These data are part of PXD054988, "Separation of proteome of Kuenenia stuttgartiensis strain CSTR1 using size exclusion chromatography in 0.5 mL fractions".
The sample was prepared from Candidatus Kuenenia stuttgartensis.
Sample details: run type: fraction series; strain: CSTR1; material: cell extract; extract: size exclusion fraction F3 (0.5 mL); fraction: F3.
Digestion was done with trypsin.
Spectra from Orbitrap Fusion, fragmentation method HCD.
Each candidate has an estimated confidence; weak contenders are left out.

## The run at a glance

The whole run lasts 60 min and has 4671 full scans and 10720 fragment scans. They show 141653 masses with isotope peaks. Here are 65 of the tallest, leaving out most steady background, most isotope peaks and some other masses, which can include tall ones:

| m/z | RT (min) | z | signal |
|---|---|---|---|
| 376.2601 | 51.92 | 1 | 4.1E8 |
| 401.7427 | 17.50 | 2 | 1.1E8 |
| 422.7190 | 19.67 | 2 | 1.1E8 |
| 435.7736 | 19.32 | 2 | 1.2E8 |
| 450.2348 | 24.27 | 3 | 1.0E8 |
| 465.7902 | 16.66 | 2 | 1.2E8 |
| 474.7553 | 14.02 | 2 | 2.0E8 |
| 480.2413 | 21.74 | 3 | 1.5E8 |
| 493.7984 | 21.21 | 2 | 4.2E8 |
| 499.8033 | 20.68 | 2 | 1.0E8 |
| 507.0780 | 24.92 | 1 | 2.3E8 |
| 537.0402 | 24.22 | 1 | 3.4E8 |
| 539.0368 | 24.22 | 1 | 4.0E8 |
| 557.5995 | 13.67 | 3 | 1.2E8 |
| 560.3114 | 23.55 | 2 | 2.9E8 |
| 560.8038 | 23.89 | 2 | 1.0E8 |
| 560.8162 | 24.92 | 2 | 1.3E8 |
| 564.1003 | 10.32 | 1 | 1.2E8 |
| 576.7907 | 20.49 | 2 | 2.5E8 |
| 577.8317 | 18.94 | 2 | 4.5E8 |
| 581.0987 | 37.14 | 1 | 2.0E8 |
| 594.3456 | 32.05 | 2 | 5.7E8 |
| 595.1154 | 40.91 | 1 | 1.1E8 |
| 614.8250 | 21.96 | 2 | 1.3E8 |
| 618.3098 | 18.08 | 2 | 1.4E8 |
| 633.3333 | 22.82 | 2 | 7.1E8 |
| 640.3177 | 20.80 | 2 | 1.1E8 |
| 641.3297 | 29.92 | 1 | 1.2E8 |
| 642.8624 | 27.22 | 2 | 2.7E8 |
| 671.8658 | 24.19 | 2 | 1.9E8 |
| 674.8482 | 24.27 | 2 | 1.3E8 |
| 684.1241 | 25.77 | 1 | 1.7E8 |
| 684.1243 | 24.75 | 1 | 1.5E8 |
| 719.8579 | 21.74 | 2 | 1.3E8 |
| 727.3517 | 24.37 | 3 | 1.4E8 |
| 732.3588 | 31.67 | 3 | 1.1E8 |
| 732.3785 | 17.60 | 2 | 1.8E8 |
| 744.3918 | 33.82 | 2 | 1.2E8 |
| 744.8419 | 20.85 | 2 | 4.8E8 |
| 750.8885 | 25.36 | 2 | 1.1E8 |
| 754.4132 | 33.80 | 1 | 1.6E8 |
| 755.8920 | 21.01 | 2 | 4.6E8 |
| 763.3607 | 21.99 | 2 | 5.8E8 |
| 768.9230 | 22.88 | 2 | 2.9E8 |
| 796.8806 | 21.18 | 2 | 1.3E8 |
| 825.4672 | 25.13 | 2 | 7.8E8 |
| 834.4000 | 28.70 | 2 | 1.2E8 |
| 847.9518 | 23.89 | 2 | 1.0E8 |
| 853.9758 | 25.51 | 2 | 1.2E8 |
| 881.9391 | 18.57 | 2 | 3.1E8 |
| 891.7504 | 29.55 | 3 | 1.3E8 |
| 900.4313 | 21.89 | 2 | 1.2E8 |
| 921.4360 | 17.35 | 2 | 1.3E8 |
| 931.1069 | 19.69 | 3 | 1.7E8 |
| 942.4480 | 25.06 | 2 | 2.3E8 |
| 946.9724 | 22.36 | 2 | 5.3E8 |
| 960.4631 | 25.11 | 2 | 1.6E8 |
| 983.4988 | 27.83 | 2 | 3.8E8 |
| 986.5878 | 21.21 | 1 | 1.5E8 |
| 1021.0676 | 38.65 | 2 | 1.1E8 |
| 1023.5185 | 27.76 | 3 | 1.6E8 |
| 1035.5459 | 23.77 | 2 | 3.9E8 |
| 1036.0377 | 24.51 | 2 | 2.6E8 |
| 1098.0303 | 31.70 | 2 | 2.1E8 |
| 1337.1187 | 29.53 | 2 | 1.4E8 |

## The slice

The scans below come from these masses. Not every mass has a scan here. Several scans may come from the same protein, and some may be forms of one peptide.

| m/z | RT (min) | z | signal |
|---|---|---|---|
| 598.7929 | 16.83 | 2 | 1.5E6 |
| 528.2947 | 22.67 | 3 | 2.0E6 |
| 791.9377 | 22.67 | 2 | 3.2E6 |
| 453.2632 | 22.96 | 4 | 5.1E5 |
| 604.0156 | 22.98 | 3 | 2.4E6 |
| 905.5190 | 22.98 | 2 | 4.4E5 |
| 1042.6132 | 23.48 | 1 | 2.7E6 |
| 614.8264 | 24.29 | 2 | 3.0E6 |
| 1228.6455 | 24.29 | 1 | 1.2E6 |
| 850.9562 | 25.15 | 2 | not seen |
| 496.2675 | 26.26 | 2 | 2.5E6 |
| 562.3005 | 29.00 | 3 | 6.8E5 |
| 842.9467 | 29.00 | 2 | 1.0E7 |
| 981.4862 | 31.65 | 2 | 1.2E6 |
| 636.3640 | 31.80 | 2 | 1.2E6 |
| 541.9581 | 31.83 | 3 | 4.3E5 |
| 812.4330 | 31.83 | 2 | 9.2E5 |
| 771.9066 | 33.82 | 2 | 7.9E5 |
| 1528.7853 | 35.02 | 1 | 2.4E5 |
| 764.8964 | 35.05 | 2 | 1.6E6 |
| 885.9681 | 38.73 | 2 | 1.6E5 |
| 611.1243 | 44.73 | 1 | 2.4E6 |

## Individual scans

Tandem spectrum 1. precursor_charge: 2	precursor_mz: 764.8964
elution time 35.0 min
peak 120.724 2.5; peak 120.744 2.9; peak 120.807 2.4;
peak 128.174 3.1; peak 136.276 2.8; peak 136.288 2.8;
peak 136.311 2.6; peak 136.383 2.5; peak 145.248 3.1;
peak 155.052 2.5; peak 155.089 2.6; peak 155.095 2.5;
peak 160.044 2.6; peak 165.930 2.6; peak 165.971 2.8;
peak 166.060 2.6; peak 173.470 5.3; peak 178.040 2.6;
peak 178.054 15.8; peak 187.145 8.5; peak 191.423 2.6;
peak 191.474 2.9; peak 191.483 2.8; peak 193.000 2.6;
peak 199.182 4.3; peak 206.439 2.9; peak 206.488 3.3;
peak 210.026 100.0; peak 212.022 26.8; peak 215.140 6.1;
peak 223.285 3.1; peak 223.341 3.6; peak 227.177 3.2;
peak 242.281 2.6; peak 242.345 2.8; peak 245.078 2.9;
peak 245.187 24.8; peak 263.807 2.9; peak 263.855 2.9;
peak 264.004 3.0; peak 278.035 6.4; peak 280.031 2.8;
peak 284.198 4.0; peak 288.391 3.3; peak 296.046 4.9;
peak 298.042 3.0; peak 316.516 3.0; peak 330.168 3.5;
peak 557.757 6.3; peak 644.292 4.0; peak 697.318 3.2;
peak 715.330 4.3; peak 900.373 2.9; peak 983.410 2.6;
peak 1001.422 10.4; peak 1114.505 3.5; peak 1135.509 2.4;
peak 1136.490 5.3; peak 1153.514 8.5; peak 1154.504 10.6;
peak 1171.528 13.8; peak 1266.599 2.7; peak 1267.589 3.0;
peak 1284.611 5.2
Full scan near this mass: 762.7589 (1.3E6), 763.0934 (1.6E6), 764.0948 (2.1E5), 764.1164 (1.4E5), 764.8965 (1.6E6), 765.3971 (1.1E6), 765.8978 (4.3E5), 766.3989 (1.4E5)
Peak annotations:
y2 +LL: 245.19
b2 +TL: 215.14
b3 +D: 330.17
b6 +EGQ: 644.29
b7 +A: 715.33
b10 +GDN: 1001.42
b11 +L: 1114.51
b12 +G: 1171.53
b13 +L: 1284.61
y2-H2O: 227.18
b7-H2O: 697.32
b10-H2O: 983.41
b12-H2O: 1153.51
b12-NH3: 1154.50
b13-H2O: 1266.60
b13-NH3: 1267.59
a2: 187.15
internal LGL: 284.20
Assignment: TLDEGQAGDNLGLLL
ID confidence: confident
Alternative assignments: none found
From: Elongation factor Tu (tufA, Q1Q123, Kuenenia stuttgartiensis)

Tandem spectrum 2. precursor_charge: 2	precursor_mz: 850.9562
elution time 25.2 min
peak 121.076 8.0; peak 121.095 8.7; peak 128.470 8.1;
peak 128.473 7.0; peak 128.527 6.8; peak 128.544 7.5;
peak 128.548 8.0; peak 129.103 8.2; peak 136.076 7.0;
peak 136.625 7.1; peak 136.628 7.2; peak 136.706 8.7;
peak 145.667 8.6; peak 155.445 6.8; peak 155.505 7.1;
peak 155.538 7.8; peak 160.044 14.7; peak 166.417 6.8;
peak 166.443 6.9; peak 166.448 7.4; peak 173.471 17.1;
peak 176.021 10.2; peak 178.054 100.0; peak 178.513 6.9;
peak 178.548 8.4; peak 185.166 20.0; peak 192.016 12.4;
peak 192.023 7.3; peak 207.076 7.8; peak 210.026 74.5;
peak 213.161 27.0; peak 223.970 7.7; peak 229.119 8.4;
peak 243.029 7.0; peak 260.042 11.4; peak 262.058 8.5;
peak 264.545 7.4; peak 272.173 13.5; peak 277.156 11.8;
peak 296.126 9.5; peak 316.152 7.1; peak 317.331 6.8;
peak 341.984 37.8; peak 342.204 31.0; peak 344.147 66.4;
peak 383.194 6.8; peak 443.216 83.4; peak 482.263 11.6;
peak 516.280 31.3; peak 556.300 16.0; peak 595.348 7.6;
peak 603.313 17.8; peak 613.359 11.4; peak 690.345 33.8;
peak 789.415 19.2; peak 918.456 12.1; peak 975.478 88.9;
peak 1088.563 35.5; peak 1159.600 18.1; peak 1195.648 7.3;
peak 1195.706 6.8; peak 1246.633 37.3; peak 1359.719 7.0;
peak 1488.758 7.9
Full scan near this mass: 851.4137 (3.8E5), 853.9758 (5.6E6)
Peak annotations:
y6: 516.28
y7 +S: 603.31
y8 +S: 690.35
y9 +V: 789.42
y10 +E: 918.46
y11 +G: 975.48
y12 +L: 1088.56
y13 +A: 1159.60
y14 +S: 1246.63
y15 +I: 1359.72
y16 +E: 1488.76
b2 +LV: 213.16
b3 +E: 342.20
b6 +ISA: 613.36
y1-H2O: 129.10
b6-H2O: 595.35
a2: 185.17
internal EVS: 316.15
Assignment: LVEISALGEVSSPSGGAK
ID confidence: confident
Alternative assignments: none found
From: DUF4438 domain-containing protein (KsCSTR_43230, A0A2C9CI11, Kuenenia stuttgartiensis)

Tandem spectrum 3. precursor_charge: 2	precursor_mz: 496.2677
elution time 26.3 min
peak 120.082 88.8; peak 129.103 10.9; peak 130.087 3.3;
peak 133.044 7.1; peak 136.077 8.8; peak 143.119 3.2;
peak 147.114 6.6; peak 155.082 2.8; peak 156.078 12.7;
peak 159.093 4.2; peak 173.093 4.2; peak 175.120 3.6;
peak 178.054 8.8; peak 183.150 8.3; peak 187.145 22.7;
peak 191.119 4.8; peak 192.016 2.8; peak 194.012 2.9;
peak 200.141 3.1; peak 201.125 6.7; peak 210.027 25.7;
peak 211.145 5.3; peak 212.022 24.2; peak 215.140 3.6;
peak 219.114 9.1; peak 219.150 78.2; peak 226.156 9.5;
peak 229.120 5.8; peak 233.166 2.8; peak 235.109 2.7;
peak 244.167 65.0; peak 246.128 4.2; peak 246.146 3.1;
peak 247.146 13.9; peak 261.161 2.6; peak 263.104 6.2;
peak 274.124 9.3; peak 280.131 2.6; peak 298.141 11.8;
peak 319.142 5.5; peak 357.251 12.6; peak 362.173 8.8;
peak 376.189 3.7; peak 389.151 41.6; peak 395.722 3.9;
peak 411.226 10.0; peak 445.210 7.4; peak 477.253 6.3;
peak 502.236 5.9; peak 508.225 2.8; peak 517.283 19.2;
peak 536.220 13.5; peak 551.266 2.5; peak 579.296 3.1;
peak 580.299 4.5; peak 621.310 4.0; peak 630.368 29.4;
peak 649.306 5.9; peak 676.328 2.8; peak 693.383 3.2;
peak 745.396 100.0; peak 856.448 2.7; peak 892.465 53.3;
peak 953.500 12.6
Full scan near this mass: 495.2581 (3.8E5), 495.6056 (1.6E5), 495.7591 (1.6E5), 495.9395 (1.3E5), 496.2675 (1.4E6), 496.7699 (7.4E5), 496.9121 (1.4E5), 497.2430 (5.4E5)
Peak annotations:
y1 +K: 147.11
y2 +P: 244.17
y3 +L: 357.25
y4 +C[+57.0215]: 517.28
y5 +I: 630.37
y6 +D: 745.40
y7 +F: 892.47
b2 +VF: 247.15
b3 +D: 362.17
y1-H2O: 129.10
y1-NH3: 130.09
y2-H2O: 226.16
a2: 219.15
internal LP-CO: 183.15
internal DI-CO: 201.13
internal LP: 211.15
internal DI: 229.12
internal FD-CO: 235.11
internal IC[+57.0215]-CO: 246.13
internal FD: 263.10
internal IC[+57.0215]: 274.12
internal FDI: 376.19
internal DIC[+57.0215]: 389.15
internal DIC[+57.0215]L: 502.24
internal FDIC[+57.0215]: 536.22
Imm-F: 120.08
Imm-C(cam): 133.04
Assignment: VFDIC[+57.0215]LPK
ID confidence: confident
Alternative assignments: none found
From: Glycosyltransferase 2-like domain-containing protein (KsCSTR_47430, A0A2C9CGI3, Kuenenia stuttgartiensis)

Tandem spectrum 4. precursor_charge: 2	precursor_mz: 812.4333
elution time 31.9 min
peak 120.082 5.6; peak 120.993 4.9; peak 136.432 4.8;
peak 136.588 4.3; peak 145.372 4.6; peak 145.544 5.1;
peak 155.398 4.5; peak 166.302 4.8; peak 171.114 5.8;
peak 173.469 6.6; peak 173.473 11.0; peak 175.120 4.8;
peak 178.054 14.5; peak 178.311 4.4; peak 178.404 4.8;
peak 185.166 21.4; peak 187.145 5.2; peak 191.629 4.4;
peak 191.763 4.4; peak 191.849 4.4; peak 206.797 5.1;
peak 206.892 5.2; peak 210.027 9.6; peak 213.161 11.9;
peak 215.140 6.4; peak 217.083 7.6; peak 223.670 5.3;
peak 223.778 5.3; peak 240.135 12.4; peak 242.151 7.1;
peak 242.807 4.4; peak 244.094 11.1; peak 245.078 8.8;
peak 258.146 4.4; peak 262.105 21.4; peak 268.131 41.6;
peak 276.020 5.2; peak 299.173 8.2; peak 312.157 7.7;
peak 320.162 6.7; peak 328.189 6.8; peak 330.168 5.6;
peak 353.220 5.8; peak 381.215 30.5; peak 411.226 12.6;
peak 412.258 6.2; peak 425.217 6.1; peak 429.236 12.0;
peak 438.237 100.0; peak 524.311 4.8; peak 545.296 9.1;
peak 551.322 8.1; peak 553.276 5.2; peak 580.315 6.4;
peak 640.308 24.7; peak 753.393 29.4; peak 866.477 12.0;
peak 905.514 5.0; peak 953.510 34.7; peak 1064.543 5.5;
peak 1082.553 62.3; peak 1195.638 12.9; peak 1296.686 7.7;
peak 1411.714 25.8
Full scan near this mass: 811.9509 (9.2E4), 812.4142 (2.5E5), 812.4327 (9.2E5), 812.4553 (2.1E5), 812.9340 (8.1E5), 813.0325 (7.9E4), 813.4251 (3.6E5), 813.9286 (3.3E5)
Peak annotations:
y1 +R: 175.12
y3 +SY: 425.22
y4 +Q: 553.28
y5 +S: 640.31
y6 +L: 753.39
y7 +I: 866.48
y8 +S: 953.51
y9 +E: 1082.55
y10 +I: 1195.64
y11 +T: 1296.69
y12 +D: 1411.71
b2 +LV: 213.16
b3 +D: 328.19
b4 +T: 429.24
y9-H2O: 1064.54
b4-H2O: 411.23
b5-H2O: 524.31
a2: 185.17
internal DTI-H2O: 312.16
internal DTI: 330.17
Assignment: LVDTIESILSQSYR
ID confidence: confident
Alternative assignments: none found
From: Glycosyltransferase 2-like domain-containing protein (KsCSTR_47430, A0A2C9CGI3, Kuenenia stuttgartiensis)

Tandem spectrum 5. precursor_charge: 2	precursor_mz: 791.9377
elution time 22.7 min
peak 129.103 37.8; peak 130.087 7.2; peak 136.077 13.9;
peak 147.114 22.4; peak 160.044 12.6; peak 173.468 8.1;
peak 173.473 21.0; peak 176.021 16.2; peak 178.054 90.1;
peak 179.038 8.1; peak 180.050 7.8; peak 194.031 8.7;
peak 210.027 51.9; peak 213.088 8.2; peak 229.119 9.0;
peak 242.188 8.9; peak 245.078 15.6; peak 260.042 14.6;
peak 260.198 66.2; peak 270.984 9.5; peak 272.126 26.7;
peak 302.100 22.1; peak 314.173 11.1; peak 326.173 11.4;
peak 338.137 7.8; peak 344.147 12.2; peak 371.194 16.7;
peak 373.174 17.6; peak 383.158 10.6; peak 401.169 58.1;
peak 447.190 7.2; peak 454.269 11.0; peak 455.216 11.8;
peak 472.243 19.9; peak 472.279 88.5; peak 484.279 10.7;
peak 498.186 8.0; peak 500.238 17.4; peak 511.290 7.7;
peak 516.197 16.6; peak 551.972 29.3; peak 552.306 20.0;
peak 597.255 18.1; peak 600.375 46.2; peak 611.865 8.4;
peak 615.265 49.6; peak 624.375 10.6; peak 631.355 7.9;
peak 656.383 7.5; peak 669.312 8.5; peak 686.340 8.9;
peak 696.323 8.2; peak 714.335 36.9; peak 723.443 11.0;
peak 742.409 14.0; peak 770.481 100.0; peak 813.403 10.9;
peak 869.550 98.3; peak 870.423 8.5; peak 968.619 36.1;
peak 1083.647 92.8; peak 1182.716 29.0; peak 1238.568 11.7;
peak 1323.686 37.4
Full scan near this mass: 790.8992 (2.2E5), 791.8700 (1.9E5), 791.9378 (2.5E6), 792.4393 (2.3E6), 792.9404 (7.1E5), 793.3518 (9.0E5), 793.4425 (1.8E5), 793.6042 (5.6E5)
Peak annotations:
y1 +K: 147.11
y2 +I: 260.20
y4 +PD: 472.28
y5 +K: 600.38
y7 +GI: 770.48
y8 +V: 869.55
y9 +V: 968.62
y10 +D: 1083.65
y11 +V: 1182.72
y12++ +E: 656.38
y14++ +GD: 742.41
b3 +VGD: 272.13
b4 +E: 401.17
b5 +V: 500.24
b6 +D: 615.27
b7 +V: 714.34
b8 +V: 813.40
b9 +G: 870.42
b13: 1323.69
y1-NH3: 130.09
y2-H2O: 242.19
y4-H2O: 454.27
b4-H2O: 383.16
b6-H2O: 597.26
b7-H2O: 696.32
a2: 129.10
a4: 373.17
a5: 472.24
a7: 686.34
internal PD: 213.09
internal EV: 229.12
internal DE: 245.08
internal GDE: 302.10
internal VDV: 314.17
internal PDI: 326.17
internal DEV: 344.15
internal DVVG: 371.19
Assignment: VGDEVDVVGIKPDIK
ID confidence: confident
Alternative assignments: none found
From: Elongation factor Tu (tufA, Q1Q123, Kuenenia stuttgartiensis)

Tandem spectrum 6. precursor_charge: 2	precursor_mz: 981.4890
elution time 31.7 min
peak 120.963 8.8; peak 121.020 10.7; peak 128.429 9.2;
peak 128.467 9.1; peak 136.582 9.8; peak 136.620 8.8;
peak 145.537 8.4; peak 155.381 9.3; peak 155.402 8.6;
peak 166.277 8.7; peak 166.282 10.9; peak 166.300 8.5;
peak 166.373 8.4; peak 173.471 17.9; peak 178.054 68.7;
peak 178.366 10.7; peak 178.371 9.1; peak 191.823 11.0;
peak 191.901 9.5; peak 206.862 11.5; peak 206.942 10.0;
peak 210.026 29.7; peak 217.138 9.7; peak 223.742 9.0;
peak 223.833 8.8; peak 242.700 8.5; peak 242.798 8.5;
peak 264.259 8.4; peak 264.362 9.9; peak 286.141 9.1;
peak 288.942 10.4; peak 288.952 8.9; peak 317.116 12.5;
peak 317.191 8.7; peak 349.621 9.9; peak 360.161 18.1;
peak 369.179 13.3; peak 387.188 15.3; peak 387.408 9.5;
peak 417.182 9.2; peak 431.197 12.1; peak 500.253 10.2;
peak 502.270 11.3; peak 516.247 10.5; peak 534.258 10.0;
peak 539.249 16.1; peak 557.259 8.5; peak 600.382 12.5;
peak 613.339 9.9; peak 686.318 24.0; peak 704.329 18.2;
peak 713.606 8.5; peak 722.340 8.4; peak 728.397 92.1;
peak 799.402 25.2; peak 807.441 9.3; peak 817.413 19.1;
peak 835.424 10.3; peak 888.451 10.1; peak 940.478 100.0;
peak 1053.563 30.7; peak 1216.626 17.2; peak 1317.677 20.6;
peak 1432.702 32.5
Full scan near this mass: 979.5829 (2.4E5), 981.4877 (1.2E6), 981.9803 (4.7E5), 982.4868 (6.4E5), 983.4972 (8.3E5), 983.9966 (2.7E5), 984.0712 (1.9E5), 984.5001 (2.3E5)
Peak annotations:
y6: 728.40
y8 +PD: 940.48
y9 +I: 1053.56
y10 +Y: 1216.63
y11 +T: 1317.68
y12 +D: 1432.70
b3 +LMD: 360.16
b4 +A: 431.20
y5-H2O: 613.34
a2: 217.14
internal DAV: 286.14
internal AVDT: 387.19
internal MDAV: 417.18
Assignment: LMDAVDTYIPDPVREID
ID confidence: fairly confident
Alternative assignments: none found
From: Elongation factor Tu (tufA, Q1Q123, Kuenenia stuttgartiensis)

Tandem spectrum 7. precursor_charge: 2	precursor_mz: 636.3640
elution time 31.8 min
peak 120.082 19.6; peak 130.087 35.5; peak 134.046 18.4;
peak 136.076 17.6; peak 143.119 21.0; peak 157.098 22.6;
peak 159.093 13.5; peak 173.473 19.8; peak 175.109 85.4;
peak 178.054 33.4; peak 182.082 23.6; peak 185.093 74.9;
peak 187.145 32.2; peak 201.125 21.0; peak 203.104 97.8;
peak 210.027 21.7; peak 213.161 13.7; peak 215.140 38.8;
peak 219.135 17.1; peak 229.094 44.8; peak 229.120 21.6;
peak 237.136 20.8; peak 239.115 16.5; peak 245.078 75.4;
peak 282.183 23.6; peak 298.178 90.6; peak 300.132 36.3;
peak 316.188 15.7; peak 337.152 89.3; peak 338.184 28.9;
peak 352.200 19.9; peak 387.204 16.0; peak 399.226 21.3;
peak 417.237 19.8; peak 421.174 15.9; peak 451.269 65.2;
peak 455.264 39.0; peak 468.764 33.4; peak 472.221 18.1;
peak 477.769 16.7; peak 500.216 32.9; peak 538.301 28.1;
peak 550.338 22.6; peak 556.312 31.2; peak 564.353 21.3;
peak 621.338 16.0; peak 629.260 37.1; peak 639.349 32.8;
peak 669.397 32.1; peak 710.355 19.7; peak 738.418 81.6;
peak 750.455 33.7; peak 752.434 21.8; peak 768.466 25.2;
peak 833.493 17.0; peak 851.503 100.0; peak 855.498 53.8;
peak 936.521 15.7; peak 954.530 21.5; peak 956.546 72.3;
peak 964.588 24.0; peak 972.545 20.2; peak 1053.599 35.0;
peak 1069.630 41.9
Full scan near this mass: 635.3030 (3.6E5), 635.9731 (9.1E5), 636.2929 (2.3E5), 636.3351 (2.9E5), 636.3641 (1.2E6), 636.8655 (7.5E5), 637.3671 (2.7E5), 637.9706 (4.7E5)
Peak annotations:
y2 +LS: 219.14
y4 +HV: 455.26
y5 +T: 556.31
y6 +I: 669.40
y7 +V: 768.47
y8 +S: 855.50
y9 +T: 956.55
y10 +L: 1069.63
b2 +TT: 203.10
b3 +L: 316.19
b4 +T: 417.24
b9: 954.53
b9++: 477.77
b10 +V: 1053.60
y2-H2O: 201.13
y5-H2O: 538.30
y7-H2O: 750.46
b2-H2O: 185.09
b3-H2O: 298.18
b4-H2O: 399.23
b9-H2O: 936.52
b9-H2O++: 468.76
a2: 175.11
internal TL-CO: 187.15
internal VI: 213.16
internal TL: 215.14
internal HV: 237.14
internal TH: 239.12
internal THV: 338.18
internal ITH: 352.20
internal VITH: 451.27
Assignment: TTLTSVITHVLS
ID confidence: confident
Alternative assignments: none found
From: Elongation factor Tu (tufA, Q1Q123, Kuenenia stuttgartiensis)

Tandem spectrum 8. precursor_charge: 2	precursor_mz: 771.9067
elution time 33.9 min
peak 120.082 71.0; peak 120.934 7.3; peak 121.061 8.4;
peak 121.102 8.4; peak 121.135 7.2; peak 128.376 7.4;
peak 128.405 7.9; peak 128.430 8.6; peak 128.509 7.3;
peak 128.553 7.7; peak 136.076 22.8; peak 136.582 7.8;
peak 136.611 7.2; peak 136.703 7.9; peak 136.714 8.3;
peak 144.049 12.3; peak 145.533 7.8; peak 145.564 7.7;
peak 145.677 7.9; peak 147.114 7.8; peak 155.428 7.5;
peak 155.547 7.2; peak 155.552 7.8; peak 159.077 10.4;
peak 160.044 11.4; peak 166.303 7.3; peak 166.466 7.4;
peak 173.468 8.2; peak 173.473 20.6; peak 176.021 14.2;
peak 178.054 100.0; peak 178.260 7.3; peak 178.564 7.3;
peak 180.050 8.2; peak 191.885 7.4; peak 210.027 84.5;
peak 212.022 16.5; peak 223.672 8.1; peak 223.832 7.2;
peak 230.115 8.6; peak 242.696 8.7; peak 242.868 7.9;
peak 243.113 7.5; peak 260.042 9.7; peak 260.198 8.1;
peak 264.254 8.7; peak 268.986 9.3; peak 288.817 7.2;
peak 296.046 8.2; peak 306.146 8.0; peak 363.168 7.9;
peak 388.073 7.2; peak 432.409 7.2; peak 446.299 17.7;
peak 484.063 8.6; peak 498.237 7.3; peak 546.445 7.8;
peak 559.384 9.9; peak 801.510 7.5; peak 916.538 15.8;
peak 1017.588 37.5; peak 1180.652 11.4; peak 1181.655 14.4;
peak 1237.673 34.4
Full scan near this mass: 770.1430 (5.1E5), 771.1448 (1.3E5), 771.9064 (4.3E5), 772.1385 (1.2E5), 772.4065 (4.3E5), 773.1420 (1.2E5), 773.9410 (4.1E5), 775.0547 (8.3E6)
Peak annotations:
y1 +K: 147.11
y2 +L: 260.20
y4 +SV: 446.30
y5 +L: 559.38
y7 +EL: 801.51
y8 +D: 916.54
y9 +T: 1017.59
y10 +Y: 1180.65
y11 +G: 1237.67
b2 +TG: 159.08
b3 +F: 306.15
b4 +G: 363.17
Imm-F: 120.08
Imm-Y: 136.08
y10 isotope: 1181.66
Assignment: TGFGYTDELLSVLK
ID confidence: confident
Alternative assignments: none found
From: HD-GYP domain-containing protein (KsCSTR_49150, Q1PVI3, Kuenenia stuttgartiensis)

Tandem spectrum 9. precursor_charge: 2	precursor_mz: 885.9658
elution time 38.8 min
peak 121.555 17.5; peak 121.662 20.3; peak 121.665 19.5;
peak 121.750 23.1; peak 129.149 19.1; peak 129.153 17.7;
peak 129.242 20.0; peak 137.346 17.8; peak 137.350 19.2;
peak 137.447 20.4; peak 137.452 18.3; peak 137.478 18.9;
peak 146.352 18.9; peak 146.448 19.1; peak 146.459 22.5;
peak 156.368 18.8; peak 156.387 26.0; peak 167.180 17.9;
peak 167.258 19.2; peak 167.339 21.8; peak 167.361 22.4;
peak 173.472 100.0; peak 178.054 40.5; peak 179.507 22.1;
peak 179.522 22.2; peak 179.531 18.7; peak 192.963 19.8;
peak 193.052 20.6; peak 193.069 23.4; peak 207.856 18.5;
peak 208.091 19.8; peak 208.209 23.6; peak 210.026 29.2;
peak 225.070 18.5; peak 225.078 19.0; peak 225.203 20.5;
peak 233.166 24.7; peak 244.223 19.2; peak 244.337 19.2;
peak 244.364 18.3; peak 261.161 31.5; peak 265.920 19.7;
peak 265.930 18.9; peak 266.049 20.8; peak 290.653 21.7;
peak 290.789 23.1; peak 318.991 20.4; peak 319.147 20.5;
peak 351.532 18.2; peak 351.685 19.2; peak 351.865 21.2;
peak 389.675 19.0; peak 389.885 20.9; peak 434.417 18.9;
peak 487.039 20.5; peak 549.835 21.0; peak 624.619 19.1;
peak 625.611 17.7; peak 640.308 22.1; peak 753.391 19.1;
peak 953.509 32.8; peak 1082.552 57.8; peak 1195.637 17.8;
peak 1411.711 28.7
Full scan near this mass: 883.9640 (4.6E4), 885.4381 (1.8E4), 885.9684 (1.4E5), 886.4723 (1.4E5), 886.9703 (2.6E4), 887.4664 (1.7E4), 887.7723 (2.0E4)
Against scan 4, this peptide measures about 147.06 Da heavier. Recurring here: that scan's y5, y6, y8, y9, y10 and y12.
Peak annotations:
y5: 640.31
y6 +L: 753.39
y8 +SI: 953.51
y9 +E: 1082.55
y10 +I: 1195.64
y12 +DT: 1411.71
b2 +FL: 261.16
a2: 233.17
Assignment: FLVDTIESILSQSYR
ID confidence: confident
Alternative assignments: none found
From: Glycosyltransferase 2-like domain-containing protein (KsCSTR_47430, A0A2C9CGI3, Kuenenia stuttgartiensis)

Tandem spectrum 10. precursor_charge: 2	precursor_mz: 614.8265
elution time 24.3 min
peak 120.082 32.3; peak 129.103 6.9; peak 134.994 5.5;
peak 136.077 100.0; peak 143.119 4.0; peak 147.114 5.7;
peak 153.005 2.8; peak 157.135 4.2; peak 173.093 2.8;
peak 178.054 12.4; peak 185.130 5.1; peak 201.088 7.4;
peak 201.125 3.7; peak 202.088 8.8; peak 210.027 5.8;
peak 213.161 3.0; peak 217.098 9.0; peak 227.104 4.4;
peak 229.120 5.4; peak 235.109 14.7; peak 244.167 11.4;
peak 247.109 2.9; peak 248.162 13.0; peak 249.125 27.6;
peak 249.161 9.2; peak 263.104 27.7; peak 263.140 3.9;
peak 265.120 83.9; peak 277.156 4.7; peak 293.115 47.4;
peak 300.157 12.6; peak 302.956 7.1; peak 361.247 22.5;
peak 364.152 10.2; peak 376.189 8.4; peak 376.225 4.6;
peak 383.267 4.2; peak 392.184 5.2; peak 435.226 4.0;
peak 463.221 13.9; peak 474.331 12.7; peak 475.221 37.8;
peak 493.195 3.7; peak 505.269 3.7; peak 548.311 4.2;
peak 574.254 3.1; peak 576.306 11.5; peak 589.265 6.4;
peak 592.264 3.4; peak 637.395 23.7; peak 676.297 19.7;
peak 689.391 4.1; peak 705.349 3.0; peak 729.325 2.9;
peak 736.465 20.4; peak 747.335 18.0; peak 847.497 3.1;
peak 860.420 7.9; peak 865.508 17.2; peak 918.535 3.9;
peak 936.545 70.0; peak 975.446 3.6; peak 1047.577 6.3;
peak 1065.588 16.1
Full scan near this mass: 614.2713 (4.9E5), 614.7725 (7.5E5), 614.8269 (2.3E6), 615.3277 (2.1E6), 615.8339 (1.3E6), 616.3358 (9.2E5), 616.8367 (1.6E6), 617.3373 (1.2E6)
Peak annotations:
y1 +K: 147.11
y2 +T: 248.16
y3 +L: 361.25
y4 +I: 474.33
y5 +Y: 637.40
y6 +V: 736.47
y7 +E: 865.51
y8 +A: 936.55
y9 +E: 1065.59
b2 +YE: 293.12
b3 +A: 364.15
b4 +E: 493.20
b5 +V: 592.26
y1-H2O: 129.10
y7-H2O: 847.50
y8-H2O: 918.54
y9-H2O: 1047.58
b5-H2O: 574.25
a2: 265.12
internal EA-CO: 173.09
internal EA: 201.09
internal EV-CO: 201.13
internal EV: 229.12
internal YI-CO: 249.16
internal VY: 263.14
internal YI: 277.16
internal AEV: 300.16
internal VYI: 376.23
internal EVY: 392.18
internal AEVY: 463.22
internal EVYI: 505.27
Imm-Y: 136.08
Assignment: YEAEVYILTK
ID confidence: confident
Alternative assignments: none found
From: Elongation factor Tu (tufA, Q1Q123, Kuenenia stuttgartiensis)

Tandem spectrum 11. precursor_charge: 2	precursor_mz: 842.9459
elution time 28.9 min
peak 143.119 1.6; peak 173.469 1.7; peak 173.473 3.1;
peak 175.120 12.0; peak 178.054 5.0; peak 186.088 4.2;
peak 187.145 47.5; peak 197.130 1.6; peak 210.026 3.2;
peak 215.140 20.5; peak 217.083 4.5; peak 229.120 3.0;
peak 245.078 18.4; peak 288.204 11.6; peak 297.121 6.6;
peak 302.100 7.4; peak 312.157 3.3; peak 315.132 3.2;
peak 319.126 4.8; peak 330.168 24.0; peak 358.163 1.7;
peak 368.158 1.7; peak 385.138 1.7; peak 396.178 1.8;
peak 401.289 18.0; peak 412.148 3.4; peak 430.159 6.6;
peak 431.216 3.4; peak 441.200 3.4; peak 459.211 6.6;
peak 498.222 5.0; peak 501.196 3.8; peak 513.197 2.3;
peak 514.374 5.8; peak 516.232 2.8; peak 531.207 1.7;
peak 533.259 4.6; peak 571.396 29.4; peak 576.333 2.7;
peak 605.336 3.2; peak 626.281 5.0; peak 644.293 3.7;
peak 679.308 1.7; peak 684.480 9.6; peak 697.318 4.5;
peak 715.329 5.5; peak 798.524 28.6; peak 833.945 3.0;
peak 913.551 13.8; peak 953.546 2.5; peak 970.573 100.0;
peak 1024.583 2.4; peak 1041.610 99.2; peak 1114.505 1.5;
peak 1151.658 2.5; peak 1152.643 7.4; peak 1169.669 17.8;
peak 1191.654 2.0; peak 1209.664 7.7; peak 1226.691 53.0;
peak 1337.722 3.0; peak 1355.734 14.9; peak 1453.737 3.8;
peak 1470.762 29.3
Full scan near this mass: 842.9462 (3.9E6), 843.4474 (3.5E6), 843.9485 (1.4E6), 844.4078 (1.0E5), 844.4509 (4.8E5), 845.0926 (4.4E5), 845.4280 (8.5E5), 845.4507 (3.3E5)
Compared with scan 1, this peptide measures about 156.10 Da heavier. Recurring here: scan 1's b2, b3, b6, b7 and b11. Shifted by that mass: that scan's y2 to 401.29 (y3 here).
Peak annotations:
y1 +R: 175.12
y2 +L: 288.20
y3 +L: 401.29
y4 +L: 514.37
y5 +G: 571.40
y6 +L: 684.48
y7 +N: 798.52
y8 +D: 913.55
y9 +G: 970.57
y10 +A: 1041.61
y11 +Q: 1169.67
y12 +G: 1226.69
y13 +E: 1355.73
y14 +D: 1470.76
b2 +TL: 215.14
b3 +D: 330.17
b4 +E: 459.21
b5 +G: 516.23
b6 +Q: 644.29
b7 +A: 715.33
b11: 1114.51
y9-NH3: 953.55
y10-NH3: 1024.58
y11-H2O: 1151.66
y11-NH3: 1152.64
y11-H2O++: 576.33
y12-NH3: 1209.66
y12-NH3++: 605.34
y13-H2O: 1337.72
y14-NH3: 1453.74
b2-H2O: 197.13
b3-H2O: 312.16
b4-H2O: 441.20
b5-H2O: 498.22
b6-H2O: 626.28
b7-H2O: 697.32
a2: 187.15
a4: 431.22
precursor-H2O++: 833.95
internal GQ: 186.09
internal DE-CO: 217.08
internal LD: 229.12
internal DE: 245.08
internal EGQ-H2O: 297.12
internal DEG: 302.10
internal EGQ: 315.13
internal LDE: 358.16
internal DEGQ: 430.16
Assignment: TLDEGQAGDNLGLLLR
ID confidence: confident
Alternative assignments: none found
From: Elongation factor Tu (tufA, Q1Q123, Kuenenia stuttgartiensis)

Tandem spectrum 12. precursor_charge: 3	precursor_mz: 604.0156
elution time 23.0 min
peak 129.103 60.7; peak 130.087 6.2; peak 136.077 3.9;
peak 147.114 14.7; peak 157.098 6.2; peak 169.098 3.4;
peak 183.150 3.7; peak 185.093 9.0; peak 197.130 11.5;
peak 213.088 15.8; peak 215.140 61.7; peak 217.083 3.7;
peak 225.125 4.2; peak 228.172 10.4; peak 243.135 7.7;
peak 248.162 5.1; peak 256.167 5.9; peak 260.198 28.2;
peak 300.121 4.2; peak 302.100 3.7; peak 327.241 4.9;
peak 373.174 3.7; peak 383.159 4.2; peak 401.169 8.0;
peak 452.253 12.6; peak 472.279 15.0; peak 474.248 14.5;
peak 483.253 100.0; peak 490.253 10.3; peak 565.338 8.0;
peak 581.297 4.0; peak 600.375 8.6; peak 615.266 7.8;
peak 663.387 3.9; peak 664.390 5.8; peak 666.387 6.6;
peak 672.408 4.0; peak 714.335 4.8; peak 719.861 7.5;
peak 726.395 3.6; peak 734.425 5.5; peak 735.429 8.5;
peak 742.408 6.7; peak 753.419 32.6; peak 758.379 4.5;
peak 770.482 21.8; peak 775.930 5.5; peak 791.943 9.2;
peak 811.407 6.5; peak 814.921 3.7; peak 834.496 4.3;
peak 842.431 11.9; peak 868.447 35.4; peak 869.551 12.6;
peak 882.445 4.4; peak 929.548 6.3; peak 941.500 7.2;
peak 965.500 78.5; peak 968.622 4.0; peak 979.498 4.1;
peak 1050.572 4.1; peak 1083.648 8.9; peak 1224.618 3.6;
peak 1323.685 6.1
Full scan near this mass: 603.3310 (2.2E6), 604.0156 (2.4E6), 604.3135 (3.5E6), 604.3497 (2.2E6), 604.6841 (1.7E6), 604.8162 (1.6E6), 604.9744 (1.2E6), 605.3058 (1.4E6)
Compared with scan 5, the neutral mass is about 227.16 Da heavier. The peaks in common include scan 5's y2, y4, y5, y7, y8, y9, y10 and y14++. Shifted by that mass: scan 5's b6 to 842.43 (b8 here), b7 to 941.50 (b9 here).
Peak annotations:
y1 +K: 147.11
y2 +I: 260.20
y4 +PD: 472.28
y5 +K: 600.38
y7 +GI: 770.48
y8 +V: 869.55
y9 +V: 968.62
y10 +D: 1083.65
y14++: 742.41
y15++ +V: 791.94
b2 +VK: 228.17
b3 +V: 327.24
b8: 842.43
b9 +V: 941.50
b15++: 775.93
y1-H2O: 129.10
y1-NH3: 130.09
internal VVG: 256.17
internal GDE: 302.10
internal VGDE: 401.17
Assignment: VKVGDEVDVVGIKPDIK
ID confidence: confident
Alternative assignments: none found
From: Elongation factor Tu (tufA, Q1Q123, Kuenenia stuttgartiensis)
Probably co-isolated: EIPDSTLGFTK [z=2] - b2 243.14, y2 248.16, y4 452.25, y5 565.34, y6 666.39, y7 753.42, y8 868.45, y9 965.50

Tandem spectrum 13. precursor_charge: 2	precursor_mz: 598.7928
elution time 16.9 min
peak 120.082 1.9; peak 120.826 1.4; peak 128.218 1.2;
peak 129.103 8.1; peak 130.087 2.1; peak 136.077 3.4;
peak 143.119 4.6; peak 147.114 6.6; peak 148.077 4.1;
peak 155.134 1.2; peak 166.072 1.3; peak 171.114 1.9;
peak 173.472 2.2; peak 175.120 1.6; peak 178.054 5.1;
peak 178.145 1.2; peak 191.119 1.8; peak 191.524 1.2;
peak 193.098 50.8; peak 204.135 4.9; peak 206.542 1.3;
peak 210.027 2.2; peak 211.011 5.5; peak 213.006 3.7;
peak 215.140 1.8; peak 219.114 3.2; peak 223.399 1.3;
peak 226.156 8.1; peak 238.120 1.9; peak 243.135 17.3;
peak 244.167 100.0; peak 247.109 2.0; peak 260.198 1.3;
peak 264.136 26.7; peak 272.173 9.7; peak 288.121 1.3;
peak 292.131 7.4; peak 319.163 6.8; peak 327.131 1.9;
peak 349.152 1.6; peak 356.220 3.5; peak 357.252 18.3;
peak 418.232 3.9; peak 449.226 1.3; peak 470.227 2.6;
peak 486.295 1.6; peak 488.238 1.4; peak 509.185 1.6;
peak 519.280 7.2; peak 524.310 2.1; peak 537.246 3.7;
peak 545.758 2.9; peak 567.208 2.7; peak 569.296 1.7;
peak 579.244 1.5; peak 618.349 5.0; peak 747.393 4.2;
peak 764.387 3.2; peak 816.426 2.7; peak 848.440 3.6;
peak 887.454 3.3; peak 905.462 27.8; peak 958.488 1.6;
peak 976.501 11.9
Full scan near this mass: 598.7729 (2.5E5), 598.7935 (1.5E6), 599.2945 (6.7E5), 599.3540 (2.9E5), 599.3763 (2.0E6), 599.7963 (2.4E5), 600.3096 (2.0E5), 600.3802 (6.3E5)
Peak annotations:
y1 +K: 147.11
y2 +G: 204.14
y3 +D: 319.16
y4 +V: 418.23
y5 +T: 519.28
y6 +V: 618.35
y7 +E: 747.39
y8 +T: 848.44
y9 +G: 905.46
y10 +A: 976.50
b2 +[+57.0215]-YA: 292.13
b3 +G: 349.15
b5 +TE: 579.24
y1-H2O: 129.10
y1-NH3: 130.09
y9-H2O: 887.45
y10-H2O: 958.49
a1: 193.10
a2: 264.14
internal GTE: 288.12
Imm-Y: 136.08
Assignment: [+57.0215]-YAGTEVTVDGK
ID confidence: fairly confident
Alternative assignments: none found
From: Co-chaperonin GroES (groES, Q1PY42, Kuenenia stuttgartiensis)

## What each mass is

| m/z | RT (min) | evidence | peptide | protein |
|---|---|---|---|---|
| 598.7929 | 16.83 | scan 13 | [+57.0215]-YAGTEVTVDGK | groES |
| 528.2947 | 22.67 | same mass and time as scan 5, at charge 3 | VGDEVDVVGIKPDIK | tufA |
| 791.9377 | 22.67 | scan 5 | VGDEVDVVGIKPDIK | tufA |
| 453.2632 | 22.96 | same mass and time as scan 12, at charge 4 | VKVGDEVDVVGIKPDIK | tufA |
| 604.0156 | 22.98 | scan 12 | VKVGDEVDVVGIKPDIK | tufA |
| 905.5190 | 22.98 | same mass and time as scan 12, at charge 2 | VKVGDEVDVVGIKPDIK | tufA |
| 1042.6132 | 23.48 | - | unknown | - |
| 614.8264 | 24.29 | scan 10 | YEAEVYILTK | tufA |
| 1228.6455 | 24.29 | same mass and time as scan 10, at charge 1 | YEAEVYILTK | tufA |
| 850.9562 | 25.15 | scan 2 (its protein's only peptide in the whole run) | LVEISALGEVSSPSGGAK | DUF4438 domain-containing protein (A0A2C9CI11) (rests on one peptide) |
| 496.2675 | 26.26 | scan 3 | VFDIC[+57.0215]LPK | Glycosyltransferase 2-like domain-containing protein (A0A2C9CGI3) |
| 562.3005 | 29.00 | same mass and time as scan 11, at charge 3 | TLDEGQAGDNLGLLLR | tufA |
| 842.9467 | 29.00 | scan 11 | TLDEGQAGDNLGLLLR | tufA |
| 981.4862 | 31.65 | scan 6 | LMDAVDTYIPDPVREID | tufA |
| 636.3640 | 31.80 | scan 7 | TTLTSVITHVLS | tufA |
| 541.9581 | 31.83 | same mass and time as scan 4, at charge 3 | LVDTIESILSQSYR | Glycosyltransferase 2-like domain-containing protein (A0A2C9CGI3) |
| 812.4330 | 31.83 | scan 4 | LVDTIESILSQSYR | Glycosyltransferase 2-like domain-containing protein (A0A2C9CGI3) |
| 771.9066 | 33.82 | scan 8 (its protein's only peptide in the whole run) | TGFGYTDELLSVLK | HD-GYP domain-containing protein (Q1PVI3) (rests on one peptide) |
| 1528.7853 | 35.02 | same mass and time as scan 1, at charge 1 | TLDEGQAGDNLGLLL | tufA |
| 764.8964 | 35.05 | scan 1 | TLDEGQAGDNLGLLL | tufA |
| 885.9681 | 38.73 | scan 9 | FLVDTIESILSQSYR | Glycosyltransferase 2-like domain-containing protein (A0A2C9CGI3) |
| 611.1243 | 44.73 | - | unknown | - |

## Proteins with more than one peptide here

- Scans 1, 5, 6, 7, 10, 11 and 12: 7 peptides of Elongation factor Tu (tufA, Q1Q123, Kuenenia stuttgartiensis). These scans cover residues 26-37, 197-213, 242-258, 271-286 and 311-320 of its 400 residues.
- Scans 3, 4 and 9: 3 peptides of Glycosyltransferase 2-like domain-containing protein (KsCSTR_47430, A0A2C9CGI3, Kuenenia stuttgartiensis). These scans cover residues 25-39 and 175-182 of its 326 residues.